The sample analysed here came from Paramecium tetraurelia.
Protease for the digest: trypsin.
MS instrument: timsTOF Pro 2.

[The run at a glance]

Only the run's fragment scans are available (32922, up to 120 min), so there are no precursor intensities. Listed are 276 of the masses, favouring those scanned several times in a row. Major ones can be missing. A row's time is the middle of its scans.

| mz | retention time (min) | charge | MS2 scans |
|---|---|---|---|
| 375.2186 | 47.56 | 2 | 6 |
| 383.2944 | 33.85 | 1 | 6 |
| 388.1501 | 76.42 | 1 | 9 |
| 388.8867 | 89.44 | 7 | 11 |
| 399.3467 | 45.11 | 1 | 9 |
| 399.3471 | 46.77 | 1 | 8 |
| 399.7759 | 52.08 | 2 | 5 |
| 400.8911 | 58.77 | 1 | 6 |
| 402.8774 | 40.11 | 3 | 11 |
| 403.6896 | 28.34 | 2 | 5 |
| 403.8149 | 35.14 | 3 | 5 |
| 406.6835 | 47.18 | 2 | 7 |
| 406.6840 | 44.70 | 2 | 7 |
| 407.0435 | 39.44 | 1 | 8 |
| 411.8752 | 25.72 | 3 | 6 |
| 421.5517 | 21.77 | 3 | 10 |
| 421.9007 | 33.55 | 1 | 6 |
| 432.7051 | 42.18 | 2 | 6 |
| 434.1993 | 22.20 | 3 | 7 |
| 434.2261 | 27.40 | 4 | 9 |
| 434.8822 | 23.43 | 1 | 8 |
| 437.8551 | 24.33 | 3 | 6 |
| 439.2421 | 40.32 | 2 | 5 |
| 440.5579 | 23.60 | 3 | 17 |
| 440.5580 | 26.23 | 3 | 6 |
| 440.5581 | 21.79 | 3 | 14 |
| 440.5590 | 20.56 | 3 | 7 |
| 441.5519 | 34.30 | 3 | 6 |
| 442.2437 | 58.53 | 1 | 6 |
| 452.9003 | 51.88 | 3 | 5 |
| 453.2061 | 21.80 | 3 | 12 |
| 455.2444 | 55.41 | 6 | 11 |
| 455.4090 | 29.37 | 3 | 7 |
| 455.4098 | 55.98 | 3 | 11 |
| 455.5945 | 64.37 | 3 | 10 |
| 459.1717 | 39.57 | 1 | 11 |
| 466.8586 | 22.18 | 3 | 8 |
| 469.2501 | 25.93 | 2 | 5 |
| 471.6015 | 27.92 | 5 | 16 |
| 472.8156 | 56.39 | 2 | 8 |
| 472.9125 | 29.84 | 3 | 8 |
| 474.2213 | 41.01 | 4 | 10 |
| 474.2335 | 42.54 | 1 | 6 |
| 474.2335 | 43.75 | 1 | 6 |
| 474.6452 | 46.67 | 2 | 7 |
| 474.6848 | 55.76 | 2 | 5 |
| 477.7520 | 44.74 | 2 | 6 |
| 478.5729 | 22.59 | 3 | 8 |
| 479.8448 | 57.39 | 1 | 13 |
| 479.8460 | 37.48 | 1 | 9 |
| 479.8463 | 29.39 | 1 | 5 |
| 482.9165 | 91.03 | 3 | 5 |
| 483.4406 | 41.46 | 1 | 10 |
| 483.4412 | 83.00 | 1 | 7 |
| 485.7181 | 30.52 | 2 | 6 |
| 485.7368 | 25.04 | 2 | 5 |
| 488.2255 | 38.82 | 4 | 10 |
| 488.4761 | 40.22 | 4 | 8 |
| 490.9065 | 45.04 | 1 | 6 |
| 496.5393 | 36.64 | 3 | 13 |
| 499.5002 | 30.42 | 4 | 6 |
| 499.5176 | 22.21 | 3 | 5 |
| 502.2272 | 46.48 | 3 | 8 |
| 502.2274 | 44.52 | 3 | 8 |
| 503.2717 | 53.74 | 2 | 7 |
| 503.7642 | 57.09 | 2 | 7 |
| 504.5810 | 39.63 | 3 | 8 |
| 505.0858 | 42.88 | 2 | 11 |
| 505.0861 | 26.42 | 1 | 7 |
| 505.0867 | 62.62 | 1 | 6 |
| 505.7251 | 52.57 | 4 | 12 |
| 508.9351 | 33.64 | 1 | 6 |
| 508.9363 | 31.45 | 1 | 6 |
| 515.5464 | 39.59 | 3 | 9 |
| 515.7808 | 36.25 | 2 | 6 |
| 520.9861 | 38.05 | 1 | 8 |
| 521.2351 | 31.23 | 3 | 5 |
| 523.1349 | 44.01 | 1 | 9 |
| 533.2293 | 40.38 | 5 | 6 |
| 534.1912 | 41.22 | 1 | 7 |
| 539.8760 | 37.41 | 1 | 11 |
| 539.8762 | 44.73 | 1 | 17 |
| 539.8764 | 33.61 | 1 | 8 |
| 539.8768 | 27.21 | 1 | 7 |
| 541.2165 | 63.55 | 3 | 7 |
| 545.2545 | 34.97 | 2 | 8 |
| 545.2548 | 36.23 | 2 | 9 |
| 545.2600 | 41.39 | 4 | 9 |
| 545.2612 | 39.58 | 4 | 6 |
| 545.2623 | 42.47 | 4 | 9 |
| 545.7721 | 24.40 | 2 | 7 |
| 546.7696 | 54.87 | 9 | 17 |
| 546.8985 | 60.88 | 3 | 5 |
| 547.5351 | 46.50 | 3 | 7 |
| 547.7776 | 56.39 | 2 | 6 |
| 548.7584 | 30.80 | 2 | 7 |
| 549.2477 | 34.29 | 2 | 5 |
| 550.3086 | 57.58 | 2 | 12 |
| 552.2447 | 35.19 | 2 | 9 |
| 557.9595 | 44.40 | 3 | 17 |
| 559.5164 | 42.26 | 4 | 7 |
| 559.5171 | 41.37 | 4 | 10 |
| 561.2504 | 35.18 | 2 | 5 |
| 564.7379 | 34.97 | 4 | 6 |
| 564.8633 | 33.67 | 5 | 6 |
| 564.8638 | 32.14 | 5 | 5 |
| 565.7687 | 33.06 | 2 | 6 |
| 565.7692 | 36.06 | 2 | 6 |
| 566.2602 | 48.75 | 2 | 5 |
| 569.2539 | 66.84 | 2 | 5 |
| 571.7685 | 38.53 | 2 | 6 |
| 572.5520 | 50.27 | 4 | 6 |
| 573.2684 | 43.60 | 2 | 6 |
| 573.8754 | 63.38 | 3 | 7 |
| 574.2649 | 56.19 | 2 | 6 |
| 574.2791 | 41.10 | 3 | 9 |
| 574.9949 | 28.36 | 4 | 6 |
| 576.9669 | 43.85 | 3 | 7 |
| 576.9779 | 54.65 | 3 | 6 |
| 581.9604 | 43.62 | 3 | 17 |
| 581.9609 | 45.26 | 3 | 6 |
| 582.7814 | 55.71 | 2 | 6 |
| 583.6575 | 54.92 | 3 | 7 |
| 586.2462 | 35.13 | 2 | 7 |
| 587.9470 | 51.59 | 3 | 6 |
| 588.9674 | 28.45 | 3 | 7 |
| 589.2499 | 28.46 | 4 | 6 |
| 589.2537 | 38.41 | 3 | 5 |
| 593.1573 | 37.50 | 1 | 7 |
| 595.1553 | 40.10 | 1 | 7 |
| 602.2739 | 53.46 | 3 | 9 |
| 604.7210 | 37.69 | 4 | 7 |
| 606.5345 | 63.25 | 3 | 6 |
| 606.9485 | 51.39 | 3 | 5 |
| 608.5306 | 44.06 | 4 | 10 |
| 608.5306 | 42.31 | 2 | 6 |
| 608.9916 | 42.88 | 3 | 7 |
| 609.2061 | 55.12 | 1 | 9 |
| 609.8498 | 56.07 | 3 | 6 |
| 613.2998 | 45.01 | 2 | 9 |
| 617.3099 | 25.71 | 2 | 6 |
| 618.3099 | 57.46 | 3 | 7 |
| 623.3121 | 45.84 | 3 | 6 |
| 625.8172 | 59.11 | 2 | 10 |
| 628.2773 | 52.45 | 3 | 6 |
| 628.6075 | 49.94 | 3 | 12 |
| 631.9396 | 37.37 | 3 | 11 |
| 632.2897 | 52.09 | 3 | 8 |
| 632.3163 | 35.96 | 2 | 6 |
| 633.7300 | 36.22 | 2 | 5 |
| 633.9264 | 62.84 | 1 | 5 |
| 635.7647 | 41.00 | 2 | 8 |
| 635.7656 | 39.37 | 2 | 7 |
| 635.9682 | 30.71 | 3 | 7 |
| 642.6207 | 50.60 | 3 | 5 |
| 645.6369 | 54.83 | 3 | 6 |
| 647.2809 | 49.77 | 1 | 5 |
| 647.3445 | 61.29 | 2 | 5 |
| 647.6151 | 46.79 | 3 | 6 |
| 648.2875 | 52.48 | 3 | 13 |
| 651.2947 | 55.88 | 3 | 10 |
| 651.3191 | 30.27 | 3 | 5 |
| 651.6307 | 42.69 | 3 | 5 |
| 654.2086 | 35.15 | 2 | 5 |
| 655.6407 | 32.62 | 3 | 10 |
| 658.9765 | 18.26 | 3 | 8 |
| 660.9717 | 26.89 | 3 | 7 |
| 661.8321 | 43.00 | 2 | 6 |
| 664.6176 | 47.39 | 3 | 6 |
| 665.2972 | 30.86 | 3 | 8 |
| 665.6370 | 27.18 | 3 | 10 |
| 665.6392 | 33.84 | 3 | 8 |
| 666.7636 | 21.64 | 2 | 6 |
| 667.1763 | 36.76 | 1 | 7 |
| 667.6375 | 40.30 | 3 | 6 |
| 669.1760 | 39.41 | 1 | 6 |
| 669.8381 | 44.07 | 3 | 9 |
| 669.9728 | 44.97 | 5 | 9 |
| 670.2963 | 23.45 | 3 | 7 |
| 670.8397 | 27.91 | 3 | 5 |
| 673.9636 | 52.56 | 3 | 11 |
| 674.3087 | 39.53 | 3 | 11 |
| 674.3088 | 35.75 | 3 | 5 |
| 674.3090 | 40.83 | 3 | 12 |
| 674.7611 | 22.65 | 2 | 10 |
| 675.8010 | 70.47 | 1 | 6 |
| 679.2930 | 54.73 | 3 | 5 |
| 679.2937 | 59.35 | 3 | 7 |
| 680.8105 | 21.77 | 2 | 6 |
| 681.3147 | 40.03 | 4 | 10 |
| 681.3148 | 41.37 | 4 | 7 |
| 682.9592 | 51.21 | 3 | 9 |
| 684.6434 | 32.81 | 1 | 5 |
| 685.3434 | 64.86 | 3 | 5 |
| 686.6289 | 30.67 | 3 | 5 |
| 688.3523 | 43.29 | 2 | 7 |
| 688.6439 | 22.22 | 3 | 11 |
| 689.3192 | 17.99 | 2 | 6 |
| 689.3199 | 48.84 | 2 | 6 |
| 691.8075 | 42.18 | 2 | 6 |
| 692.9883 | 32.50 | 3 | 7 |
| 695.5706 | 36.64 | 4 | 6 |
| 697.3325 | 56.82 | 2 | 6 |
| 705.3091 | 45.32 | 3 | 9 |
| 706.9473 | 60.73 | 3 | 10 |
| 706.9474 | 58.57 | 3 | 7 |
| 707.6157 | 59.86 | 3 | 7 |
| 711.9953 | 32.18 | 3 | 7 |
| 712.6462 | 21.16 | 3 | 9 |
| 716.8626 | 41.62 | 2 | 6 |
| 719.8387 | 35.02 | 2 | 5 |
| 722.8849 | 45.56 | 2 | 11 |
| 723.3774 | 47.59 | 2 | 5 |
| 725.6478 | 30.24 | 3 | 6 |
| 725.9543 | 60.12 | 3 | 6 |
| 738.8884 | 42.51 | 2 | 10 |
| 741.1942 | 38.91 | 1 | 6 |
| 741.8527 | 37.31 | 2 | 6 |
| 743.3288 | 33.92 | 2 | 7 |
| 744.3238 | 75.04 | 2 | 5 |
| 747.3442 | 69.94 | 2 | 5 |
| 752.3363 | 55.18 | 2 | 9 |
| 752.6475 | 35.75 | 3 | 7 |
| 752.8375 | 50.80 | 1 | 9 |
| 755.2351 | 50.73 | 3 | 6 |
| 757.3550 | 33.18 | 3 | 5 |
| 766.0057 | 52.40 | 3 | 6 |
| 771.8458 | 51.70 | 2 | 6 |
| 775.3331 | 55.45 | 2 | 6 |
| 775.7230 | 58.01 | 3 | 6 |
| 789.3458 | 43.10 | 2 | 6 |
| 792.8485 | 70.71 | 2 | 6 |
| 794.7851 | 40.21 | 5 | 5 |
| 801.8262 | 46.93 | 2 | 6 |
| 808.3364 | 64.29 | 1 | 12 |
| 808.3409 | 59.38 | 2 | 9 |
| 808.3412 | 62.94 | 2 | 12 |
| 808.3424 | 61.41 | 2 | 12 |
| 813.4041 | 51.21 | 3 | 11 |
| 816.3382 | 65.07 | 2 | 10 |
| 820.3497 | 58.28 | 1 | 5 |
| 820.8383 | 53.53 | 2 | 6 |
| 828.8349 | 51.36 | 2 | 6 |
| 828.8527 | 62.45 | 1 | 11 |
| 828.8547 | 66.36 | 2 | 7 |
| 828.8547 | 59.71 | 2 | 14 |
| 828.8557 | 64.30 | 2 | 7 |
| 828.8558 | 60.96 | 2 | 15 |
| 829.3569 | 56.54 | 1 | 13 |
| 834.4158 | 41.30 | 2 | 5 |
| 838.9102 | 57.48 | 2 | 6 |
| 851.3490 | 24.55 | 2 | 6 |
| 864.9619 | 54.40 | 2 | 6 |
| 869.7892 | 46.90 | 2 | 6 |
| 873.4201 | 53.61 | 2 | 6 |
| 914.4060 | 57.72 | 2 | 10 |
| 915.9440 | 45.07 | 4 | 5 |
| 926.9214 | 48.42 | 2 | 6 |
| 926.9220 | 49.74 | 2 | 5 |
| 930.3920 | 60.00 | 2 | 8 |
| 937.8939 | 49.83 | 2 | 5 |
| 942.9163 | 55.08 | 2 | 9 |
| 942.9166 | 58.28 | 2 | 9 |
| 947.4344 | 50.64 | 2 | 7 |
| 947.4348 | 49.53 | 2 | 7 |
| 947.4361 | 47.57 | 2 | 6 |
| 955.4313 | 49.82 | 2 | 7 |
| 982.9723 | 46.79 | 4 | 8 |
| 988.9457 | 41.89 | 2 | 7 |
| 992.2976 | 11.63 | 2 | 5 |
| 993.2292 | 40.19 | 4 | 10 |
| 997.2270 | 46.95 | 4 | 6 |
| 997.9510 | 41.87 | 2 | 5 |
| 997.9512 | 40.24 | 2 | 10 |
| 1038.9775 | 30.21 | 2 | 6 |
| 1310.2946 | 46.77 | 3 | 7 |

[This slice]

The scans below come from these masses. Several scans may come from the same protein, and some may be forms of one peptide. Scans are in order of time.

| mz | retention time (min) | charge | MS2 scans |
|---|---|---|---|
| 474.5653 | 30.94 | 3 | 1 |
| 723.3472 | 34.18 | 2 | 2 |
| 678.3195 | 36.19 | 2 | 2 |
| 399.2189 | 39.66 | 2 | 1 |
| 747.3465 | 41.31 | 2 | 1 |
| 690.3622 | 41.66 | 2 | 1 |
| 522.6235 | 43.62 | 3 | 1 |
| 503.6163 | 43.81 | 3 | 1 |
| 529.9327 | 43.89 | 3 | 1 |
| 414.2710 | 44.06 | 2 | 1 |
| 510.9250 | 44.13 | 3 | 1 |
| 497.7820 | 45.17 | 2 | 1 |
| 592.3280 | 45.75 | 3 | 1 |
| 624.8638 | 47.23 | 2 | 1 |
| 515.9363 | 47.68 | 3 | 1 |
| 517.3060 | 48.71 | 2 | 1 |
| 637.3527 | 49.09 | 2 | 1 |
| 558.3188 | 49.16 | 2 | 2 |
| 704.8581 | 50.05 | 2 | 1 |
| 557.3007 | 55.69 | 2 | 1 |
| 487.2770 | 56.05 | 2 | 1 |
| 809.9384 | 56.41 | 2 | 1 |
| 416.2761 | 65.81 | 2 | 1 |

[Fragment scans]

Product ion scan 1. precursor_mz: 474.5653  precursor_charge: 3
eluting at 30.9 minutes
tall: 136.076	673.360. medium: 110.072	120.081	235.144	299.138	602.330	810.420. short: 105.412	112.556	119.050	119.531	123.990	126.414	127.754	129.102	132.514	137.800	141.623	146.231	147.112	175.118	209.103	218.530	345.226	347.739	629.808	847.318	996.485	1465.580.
Matched peaks: 110.072 imm(H), 136.076 imm(Y), 175.118 y1, 209.103 int AH, 299.138 a2, 345.226 y3, 602.330 y5, 629.808 y11 2+, 673.360 y6, 810.420 y7, 996.485 y9
Best hit: YYVDAHAQELGR, 0.99

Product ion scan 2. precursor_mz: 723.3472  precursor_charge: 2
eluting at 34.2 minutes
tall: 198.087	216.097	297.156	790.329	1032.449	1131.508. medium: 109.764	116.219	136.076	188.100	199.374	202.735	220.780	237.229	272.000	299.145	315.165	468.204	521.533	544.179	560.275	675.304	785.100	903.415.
Matched peaks: 188.100 a2, 198.087 b2-H2O, 216.097 b2, 297.156 b3-H2O, 315.165 b3, 675.304 y6, 790.329 y7, 903.415 y8, 1032.449 y9, 1131.508 y10
Best hit: NTVVELDGDEQAR, 0.98

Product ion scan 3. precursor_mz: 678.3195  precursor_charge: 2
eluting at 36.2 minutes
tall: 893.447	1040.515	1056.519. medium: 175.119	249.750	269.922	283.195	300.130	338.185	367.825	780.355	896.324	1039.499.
Matched peaks: 175.119 y1, 300.130 b3, 780.355 y6, 893.447 y7, 1056.519 y8
Best hit: GNQYIQSEFNR, 0.90

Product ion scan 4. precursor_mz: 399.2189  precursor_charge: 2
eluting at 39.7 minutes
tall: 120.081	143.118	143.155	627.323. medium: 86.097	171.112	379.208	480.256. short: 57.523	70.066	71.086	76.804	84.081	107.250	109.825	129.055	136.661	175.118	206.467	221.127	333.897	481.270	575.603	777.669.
Matched peaks: 120.081 imm(F), 143.118 a2, 171.112 b2, 175.118 y1, 379.208 y3, 480.256 y4, 627.323 y5
Best hit: AVFTGFR, 0.75

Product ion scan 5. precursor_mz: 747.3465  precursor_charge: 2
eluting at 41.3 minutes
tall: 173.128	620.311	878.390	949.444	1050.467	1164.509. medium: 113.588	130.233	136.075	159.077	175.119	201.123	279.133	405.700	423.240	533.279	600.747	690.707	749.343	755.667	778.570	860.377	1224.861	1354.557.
Matched peaks: 173.128 a2, 175.119 y1, 201.123 b2, 533.279 y4, 620.311 y5, 749.343 y6, 860.377 y7-H2O, 878.390 y7, 949.444 y8, 1050.467 y9, 1164.509 y10
Best hit: SLENTAEESPFNR, 0.99

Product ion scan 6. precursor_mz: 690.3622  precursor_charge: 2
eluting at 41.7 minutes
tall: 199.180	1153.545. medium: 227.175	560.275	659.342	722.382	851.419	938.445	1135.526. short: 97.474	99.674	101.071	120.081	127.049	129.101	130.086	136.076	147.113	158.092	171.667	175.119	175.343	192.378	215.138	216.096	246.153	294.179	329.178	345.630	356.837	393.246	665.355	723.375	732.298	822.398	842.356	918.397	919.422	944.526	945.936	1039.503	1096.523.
Matched peaks: 120.081 imm(F), 129.101 y1-H2O, 130.086 y1-NH3, 147.113 y1, 199.180 a2, 216.096 int TN, 227.175 b2, 294.179 y2, 329.178 int IGGT, 393.246 y3, 665.355 y6, 722.382 y7, 851.419 y8, 938.445 y9, 1039.503 y10, 1096.523 y11, 1135.526 y12-H2O, 1153.545 y12
Best hit: LIGGTSEGGTNVFK, 0.99

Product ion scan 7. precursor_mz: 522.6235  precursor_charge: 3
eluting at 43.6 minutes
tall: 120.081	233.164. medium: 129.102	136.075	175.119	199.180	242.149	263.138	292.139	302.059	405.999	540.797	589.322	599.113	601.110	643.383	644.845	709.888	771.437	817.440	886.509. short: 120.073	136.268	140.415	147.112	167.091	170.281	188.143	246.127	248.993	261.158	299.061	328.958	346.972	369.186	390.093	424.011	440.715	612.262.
Matched peaks: 120.081 imm(F), 175.119 y1, 233.164 a2, 242.149 int LQ, 261.158 b2, 292.139 int PH[Carbamidomethyl], 369.186 b6 2+, 540.797 y10 2+, 589.322 y11 2+, 643.383 y6, 644.845 y12-NH3 2+, 709.888 y13 2+, 886.509 y9
Best hit: FLQPH[Carbamidomethyl]GSVGLLNAR, 0.90

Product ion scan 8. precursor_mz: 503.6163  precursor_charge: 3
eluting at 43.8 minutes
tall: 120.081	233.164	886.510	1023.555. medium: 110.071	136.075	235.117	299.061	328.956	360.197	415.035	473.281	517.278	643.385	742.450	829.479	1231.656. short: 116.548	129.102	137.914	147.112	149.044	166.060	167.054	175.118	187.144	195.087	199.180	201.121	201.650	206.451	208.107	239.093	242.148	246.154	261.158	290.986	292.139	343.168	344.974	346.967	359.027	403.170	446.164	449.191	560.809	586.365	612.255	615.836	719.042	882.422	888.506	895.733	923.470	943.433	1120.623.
Relative to scan 7, the neutral mass is about 57.02 Da lighter. The peaks in common include scan 7's b2, y1, y6 and y9. Moved by the same mass, divided by the ion's charge: that scan's y11 2+ to 560.809.
Matched peaks: 110.071 imm(H), 120.081 imm(F), 175.118 y1, 195.087 int HG, 233.164 a2, 235.117 int PH, 242.148 int LQ, 246.154 y2, 261.158 b2, 292.139 int PHG, 343.168 y3-NH3, 360.197 y3, 473.281 y4, 560.809 y11 2+, 586.365 y5, 615.836 y12-H2O 2+, 643.385 y6, 742.450 y7, 829.479 y8, 886.510 y9, 923.470 b9, 1023.555 y10, 1120.623 y11, 1231.656 y12-NH3
Best hit: FLQPHGSVGLLNAR, 0.99

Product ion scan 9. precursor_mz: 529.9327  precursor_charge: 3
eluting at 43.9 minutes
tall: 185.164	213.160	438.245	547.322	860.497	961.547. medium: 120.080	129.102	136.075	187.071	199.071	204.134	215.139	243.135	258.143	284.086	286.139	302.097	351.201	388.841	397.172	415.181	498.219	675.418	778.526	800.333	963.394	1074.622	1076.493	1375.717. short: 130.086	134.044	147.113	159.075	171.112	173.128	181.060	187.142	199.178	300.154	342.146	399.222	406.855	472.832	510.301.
Matched peaks: 129.102 y1-H2O, 130.086 y1-NH3, 136.075 imm(Y), 147.113 y1, 171.112 b2, 300.154 b3, 399.222 b4, 438.245 y3, 800.333 y6, 963.394 y7
Best hit: IGEVLLYSC[Carbamidomethyl]DPH[Carbamidomethyl]K, 0.75

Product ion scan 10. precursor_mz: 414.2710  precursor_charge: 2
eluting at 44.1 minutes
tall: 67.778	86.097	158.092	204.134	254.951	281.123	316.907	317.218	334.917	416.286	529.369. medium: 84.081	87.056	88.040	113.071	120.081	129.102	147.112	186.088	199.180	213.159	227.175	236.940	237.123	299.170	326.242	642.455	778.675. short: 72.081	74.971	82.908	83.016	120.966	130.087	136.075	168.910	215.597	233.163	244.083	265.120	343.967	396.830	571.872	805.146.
Matched peaks: 72.081 imm(V), 84.081 imm(K-NH3), 86.097 imm(L/I), 87.056 a1, 129.102 y1-H2O, 130.087 y1-NH3, 147.112 y1, 158.092 a2, 186.088 b2, 199.180 int LL-CO, 204.134 y2, 213.159 int LV, 227.175 int LL, 299.170 b3, 317.218 y3, 326.242 int LLV, 416.286 y4, 529.369 y5, 642.455 y6
Best hit: NALLVIGK, 0.99

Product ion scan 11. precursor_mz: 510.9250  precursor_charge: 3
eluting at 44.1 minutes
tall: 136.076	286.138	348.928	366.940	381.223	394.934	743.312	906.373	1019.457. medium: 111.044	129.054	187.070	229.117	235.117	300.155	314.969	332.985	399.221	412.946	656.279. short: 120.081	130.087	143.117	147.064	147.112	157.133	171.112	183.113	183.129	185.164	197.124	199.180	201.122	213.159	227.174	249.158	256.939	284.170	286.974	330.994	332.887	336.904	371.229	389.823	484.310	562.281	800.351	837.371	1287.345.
Matched peaks: 130.087 y1-NH3, 136.076 imm(Y), 143.117 a2, 147.112 y1, 171.112 b2, 185.164 int VL-CO, 187.070 int GE, 199.180 int LL-CO, 201.122 int EV-CO, 213.159 int VL, 227.174 int LL, 229.117 int EV, 235.117 int PH, 284.170 y2, 286.138 int GEV, 300.155 b3, 371.229 a4, 381.223 y3, 399.221 b4, 656.279 y5, 743.312 y6, 906.373 y7, 1019.457 y8
Best hit: IGEVLLYSC[Carbamidomethyl]DPHK, 0.99

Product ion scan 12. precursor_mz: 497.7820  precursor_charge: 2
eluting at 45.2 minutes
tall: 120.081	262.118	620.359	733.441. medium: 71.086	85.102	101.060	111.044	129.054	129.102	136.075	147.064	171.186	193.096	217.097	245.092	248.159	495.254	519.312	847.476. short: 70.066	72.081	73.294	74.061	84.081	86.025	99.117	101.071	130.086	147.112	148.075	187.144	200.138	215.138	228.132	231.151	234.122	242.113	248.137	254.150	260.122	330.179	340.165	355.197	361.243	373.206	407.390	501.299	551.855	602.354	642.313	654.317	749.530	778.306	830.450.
Matched peaks: 74.061 imm(T), 84.081 imm(K-NH3), 120.081 imm(F), 129.102 y1-H2O, 130.086 y1-NH3, 147.112 y1, 187.144 int IT-CO, 200.138 int NI-CO, 215.138 int IT, 228.132 int NI, 234.122 a2, 242.113 int TGT-H2O, 245.092 b2-NH3, 248.159 y2, 260.122 int TGT, 262.118 b2, 361.243 y3, 373.206 int ITGT, 501.299 y5-H2O, 519.312 y5, 602.354 y6-H2O, 620.359 y6, 733.441 y7
Best hit: FNITGTLTK, 0.99

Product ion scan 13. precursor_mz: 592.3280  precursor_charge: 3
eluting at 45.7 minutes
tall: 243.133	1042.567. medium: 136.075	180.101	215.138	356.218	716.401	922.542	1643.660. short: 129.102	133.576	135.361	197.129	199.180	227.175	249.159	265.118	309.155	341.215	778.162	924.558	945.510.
Matched peaks: 136.075 imm(Y), 199.180 int LI-CO, 215.138 a2, 227.175 int LI, 243.133 b2, 265.118 int YT, 356.218 b3, 716.401 y6, 945.510 y8, 1042.567 y9
Best hit: LELIYTPTQGEQVKR, 0.90

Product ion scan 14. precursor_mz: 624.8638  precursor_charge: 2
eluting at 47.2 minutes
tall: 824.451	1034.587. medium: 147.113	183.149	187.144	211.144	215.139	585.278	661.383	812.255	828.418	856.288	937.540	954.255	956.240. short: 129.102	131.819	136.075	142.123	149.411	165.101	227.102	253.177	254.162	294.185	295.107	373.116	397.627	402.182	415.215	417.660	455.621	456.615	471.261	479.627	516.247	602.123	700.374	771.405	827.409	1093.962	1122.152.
Matched peaks: 129.102 y1-H2O, 136.075 imm(Y), 147.113 y1, 183.149 int PL-CO, 187.144 a2, 211.144 int PL, 215.139 b2, 661.383 y6, 771.405 b7-H2O, 824.451 y7, 937.540 y8, 1034.587 y9
Best hit: ITPLYNSTIVK, 0.90

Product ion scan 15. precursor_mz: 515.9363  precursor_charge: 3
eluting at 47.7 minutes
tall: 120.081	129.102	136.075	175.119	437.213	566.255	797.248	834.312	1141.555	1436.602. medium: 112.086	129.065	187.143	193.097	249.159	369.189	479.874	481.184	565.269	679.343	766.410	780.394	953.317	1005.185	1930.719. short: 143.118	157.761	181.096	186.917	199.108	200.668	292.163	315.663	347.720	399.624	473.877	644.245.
Matched peaks: 112.086 imm(R-NH3), 120.081 imm(F), 136.075 imm(Y), 175.119 y1, 181.096 int PT-H2O, 199.108 int PT, 249.159 a2, 292.163 int YK, 437.213 y3, 566.255 y4, 679.343 y5, 766.410 b6, 780.394 y6, 1141.555 y9
Best hit: IYKPTYTIEFDR, 0.99

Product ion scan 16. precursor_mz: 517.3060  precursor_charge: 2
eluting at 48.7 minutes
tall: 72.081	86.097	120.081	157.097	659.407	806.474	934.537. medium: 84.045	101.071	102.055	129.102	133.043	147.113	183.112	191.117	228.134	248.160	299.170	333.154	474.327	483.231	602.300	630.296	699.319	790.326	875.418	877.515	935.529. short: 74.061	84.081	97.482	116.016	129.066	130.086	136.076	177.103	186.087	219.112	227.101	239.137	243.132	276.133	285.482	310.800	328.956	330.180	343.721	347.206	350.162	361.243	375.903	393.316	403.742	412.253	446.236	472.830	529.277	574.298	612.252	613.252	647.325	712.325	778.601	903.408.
Matched peaks: 72.081 imm(V), 74.061 imm(T), 84.045 imm(Q-NH3), 84.081 imm(K-NH3), 86.097 imm(L/I), 101.071 imm(Q), 120.081 imm(F), 129.066 int GA, 129.102 a2, 130.086 y1-NH3, 147.113 y1, 157.097 b2, 186.087 int GQ, 191.117 int AF-CO, 219.112 int AF, 228.134 b3, 248.160 y2, 276.133 int GAF, 299.170 int GQL, 333.154 int FGQ, 361.243 y3, 403.742 y7 2+, 412.253 int GQLI, 446.236 int FGQL, 474.327 y4, 659.407 y6, 806.474 y7, 877.515 y8, 934.537 y9
Best hit: VGAFGQLITK, 0.99

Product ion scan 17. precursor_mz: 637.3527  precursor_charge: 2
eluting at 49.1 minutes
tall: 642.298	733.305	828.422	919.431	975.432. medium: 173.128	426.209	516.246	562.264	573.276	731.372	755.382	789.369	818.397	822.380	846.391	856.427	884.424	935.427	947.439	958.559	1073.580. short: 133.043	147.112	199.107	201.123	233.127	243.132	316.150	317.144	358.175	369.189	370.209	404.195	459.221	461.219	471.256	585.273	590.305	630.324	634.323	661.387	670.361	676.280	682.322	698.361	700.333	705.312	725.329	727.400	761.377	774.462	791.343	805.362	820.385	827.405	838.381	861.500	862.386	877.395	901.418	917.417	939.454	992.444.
Matched peaks: 147.112 y1, 173.128 a2, 201.123 b2, 316.150 b3, 661.387 y6, 774.462 y7, 861.500 y8, 958.559 y9, 1073.580 y10
Best hit: TVDPSISTVLNK, 0.90

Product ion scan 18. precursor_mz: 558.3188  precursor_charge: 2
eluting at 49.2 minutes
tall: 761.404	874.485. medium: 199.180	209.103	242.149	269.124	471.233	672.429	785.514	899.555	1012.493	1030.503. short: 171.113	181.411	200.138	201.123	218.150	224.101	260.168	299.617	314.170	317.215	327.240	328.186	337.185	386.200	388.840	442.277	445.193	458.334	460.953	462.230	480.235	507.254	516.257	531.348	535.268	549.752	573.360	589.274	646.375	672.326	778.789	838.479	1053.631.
Matched peaks: 171.113 int GI, 200.138 y2-H2O, 201.123 y2-NH3, 218.150 y2, 242.149 b3, 317.215 y3, 445.193 int IDDT, 531.348 y5, 646.375 y6, 761.404 y7, 874.485 y8
Best hit: AGIIDDTIVAK, 0.99

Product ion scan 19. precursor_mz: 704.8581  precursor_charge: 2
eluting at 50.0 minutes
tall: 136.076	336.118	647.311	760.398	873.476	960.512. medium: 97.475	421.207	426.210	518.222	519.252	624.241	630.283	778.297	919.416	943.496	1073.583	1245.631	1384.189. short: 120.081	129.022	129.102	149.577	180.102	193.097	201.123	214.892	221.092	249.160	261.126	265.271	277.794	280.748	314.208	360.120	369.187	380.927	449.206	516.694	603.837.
Matched peaks: 136.076 imm(Y), 193.097 a2, 201.123 int LS, 221.092 b2, 314.208 int LSL, 336.118 b3, 421.207 a4, 449.206 b4, 518.222 b5-H2O, 519.252 y4, 630.283 y5-NH3, 647.311 y5, 760.398 y6, 873.476 y7, 943.496 y8-NH3, 960.512 y8, 1073.583 y9, 1245.631 y11
Best hit: YGDLSLIQSQER, 0.99

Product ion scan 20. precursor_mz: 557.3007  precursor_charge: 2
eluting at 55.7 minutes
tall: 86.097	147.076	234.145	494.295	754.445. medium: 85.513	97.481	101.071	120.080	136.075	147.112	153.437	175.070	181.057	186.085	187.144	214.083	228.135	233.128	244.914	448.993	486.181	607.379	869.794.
Matched peaks: 86.097 imm(L/I), 101.071 imm(Q), 120.080 imm(F), 147.076 a2, 147.112 y1, 175.070 b2, 186.085 int GQ, 214.083 b3-H2O, 234.145 y2, 494.295 y4, 607.379 y5, 754.445 y6
Best hit: SSGQFIFLSK, 0.99

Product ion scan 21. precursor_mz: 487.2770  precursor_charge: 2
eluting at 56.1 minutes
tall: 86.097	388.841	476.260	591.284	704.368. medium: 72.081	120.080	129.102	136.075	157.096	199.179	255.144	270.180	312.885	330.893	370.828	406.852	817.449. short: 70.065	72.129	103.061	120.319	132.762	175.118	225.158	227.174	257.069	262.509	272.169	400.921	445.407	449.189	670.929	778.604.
Matched peaks: 70.065 imm(P), 72.081 imm(V), 86.097 imm(L/I), 120.080 imm(F), 129.102 a2, 157.096 b2, 175.118 y1, 199.179 int IL-CO, 227.174 int IL, 255.144 y2-NH3, 270.180 b3, 272.169 y2, 476.260 y4, 591.284 y5, 704.368 y6, 817.449 y7
Best hit: GVILDGFPR, 0.99

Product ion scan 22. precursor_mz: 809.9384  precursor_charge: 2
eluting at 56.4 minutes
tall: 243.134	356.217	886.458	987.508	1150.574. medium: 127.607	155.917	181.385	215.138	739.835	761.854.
Relative to scan 13, this peptide measures about 156.10 Da lighter. The peaks in common include scan 13's b2 and b3. Shifted by that mass: that scan's y9 to 886.458 (y8 here).
Matched peaks: 215.138 a2, 243.134 b2, 356.217 b3, 886.458 y8, 987.508 y9, 1150.574 y10
Best hit: LELIYTPTQGEQVK, 0.90

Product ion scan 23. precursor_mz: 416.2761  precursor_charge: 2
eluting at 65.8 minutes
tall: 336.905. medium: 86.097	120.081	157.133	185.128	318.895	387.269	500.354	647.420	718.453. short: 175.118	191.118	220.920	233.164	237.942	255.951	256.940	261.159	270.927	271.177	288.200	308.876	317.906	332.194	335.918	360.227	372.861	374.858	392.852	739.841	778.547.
Matched peaks: 86.097 imm(L/I), 120.081 imm(F), 157.133 a2, 175.118 y1, 185.128 b2, 233.164 int FL-CO, 261.159 int FL, 271.177 y2-NH3, 288.200 y2, 332.194 b3, 360.227 int FLV, 387.269 y3, 500.354 y4, 647.420 y5, 718.453 y6
Best hit: LAFLVLR, 0.98

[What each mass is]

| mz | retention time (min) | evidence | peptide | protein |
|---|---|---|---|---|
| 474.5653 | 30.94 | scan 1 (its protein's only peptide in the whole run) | YYVDAHAQELGR | Proteasome subunit beta (A0CC48) (rests on one peptide) |
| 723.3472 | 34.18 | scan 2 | NTVVELDGDEQAR | Isocitrate dehydrogenase [NADP] (A0BPK2) |
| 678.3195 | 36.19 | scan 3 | GNQYIQSEFNR | F-actin-capping protein subunit beta (A0EDL6) |
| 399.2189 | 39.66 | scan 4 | AVFTGFR (uncertain) | a variant or close relative of 60S ribosomal protein L35a (A0DB61), if the peptide is right |
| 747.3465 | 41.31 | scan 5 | SLENTAEESPFNR | RRM domain-containing protein (A0DPL8) |
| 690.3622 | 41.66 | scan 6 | LIGGTSEGGTNVFK | aspartate--tRNA ligase (A0DA89) |
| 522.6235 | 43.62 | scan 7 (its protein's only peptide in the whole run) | FLQPH[Carbamidomethyl]GSVGLLNAR | DoxX family protein (A0C4T5) (rests on one peptide) |
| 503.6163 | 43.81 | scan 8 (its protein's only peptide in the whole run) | FLQPHGSVGLLNAR | DoxX family protein (A0C4T5) (rests on one peptide) |
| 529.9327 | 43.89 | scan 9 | IGEVLLYSC[Carbamidomethyl]DPH[Carbamidomethyl]K (uncertain) | Uncharacterized protein (A0CFN7), if the peptide is right |
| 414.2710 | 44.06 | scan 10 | NALLVIGK | 60S acidic ribosomal protein P0 (A0CFB3) |
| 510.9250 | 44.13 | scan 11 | IGEVLLYSC[Carbamidomethyl]DPHK | Uncharacterized protein (A0CFN7) |
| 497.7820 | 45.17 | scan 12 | FNITGTLTK | F-actin-capping protein subunit beta (A0EDL6) |
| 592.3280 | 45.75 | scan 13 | LELIYTPTQGEQVKR | Isocitrate dehydrogenase [NADP] (A0BPK2) |
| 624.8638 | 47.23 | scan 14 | ITPLYNSTIVK | Transmembrane protein (A0EEP9) |
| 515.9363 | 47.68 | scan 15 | IYKPTYTIEFDR | Uncharacterized protein (A0CFN7) |
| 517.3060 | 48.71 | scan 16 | VGAFGQLITK | Transmembrane protein (A0EEP9) |
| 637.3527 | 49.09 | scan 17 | TVDPSISTVLNK | Uncharacterized protein (A0C2I5) |
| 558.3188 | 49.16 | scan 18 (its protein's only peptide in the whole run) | AGIIDDTIVAK | Aminomethyltransferase (A0E3Z6) (rests on one peptide) |
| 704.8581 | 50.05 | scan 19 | YGDLSLIQSQER | aspartate--tRNA ligase (A0DA89) |
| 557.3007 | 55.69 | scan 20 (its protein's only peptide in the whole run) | SSGQFIFLSK | DNA/RNA-binding protein Alba-like domain-containing protein (A0DHS1) (rests on one peptide) |
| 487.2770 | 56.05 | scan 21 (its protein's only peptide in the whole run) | GVILDGFPR | Adenylate kinase active site lid domain-containing protein (A0BYK2) (rests on one peptide) |
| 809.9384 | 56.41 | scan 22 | LELIYTPTQGEQVK | Isocitrate dehydrogenase [NADP] (A0BPK2) |
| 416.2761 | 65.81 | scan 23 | LAFLVLR | aspartate--tRNA ligase (A0DA89) |

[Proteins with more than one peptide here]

- Scans 2, 13 and 22: 3 peptides of Isocitrate dehydrogenase [NADP] (GSPATT00005218001, A0BPK2). These scans cover residues 21-33 and 165-179 of its 423 residues.
- Scans 3 and 12: 2 peptides of F-actin-capping protein subunit beta (GSPATT00025727001, A0EDL6). These scans cover residues 56-66 and 189-197 of its 275 residues.
- Scans 6, 19 and 23: 3 peptides of aspartate--tRNA ligase (GSPATT00014863001, A0DA89). These scans cover residues 65-76, 111-117 and 286-299 of its 564 residues.
- Scans 11 and 15: 2 peptides of Uncharacterized protein (GSPATT00038044001, A0CFN7). These scans cover residues 50-74 of its 261 residues. Scan 9 may belong here too.
- Scans 14 and 16: 2 peptides of Transmembrane protein (GSPATT00026112001, A0EEP9). These scans cover residues 68-78 and 182-191 of its 255 residues.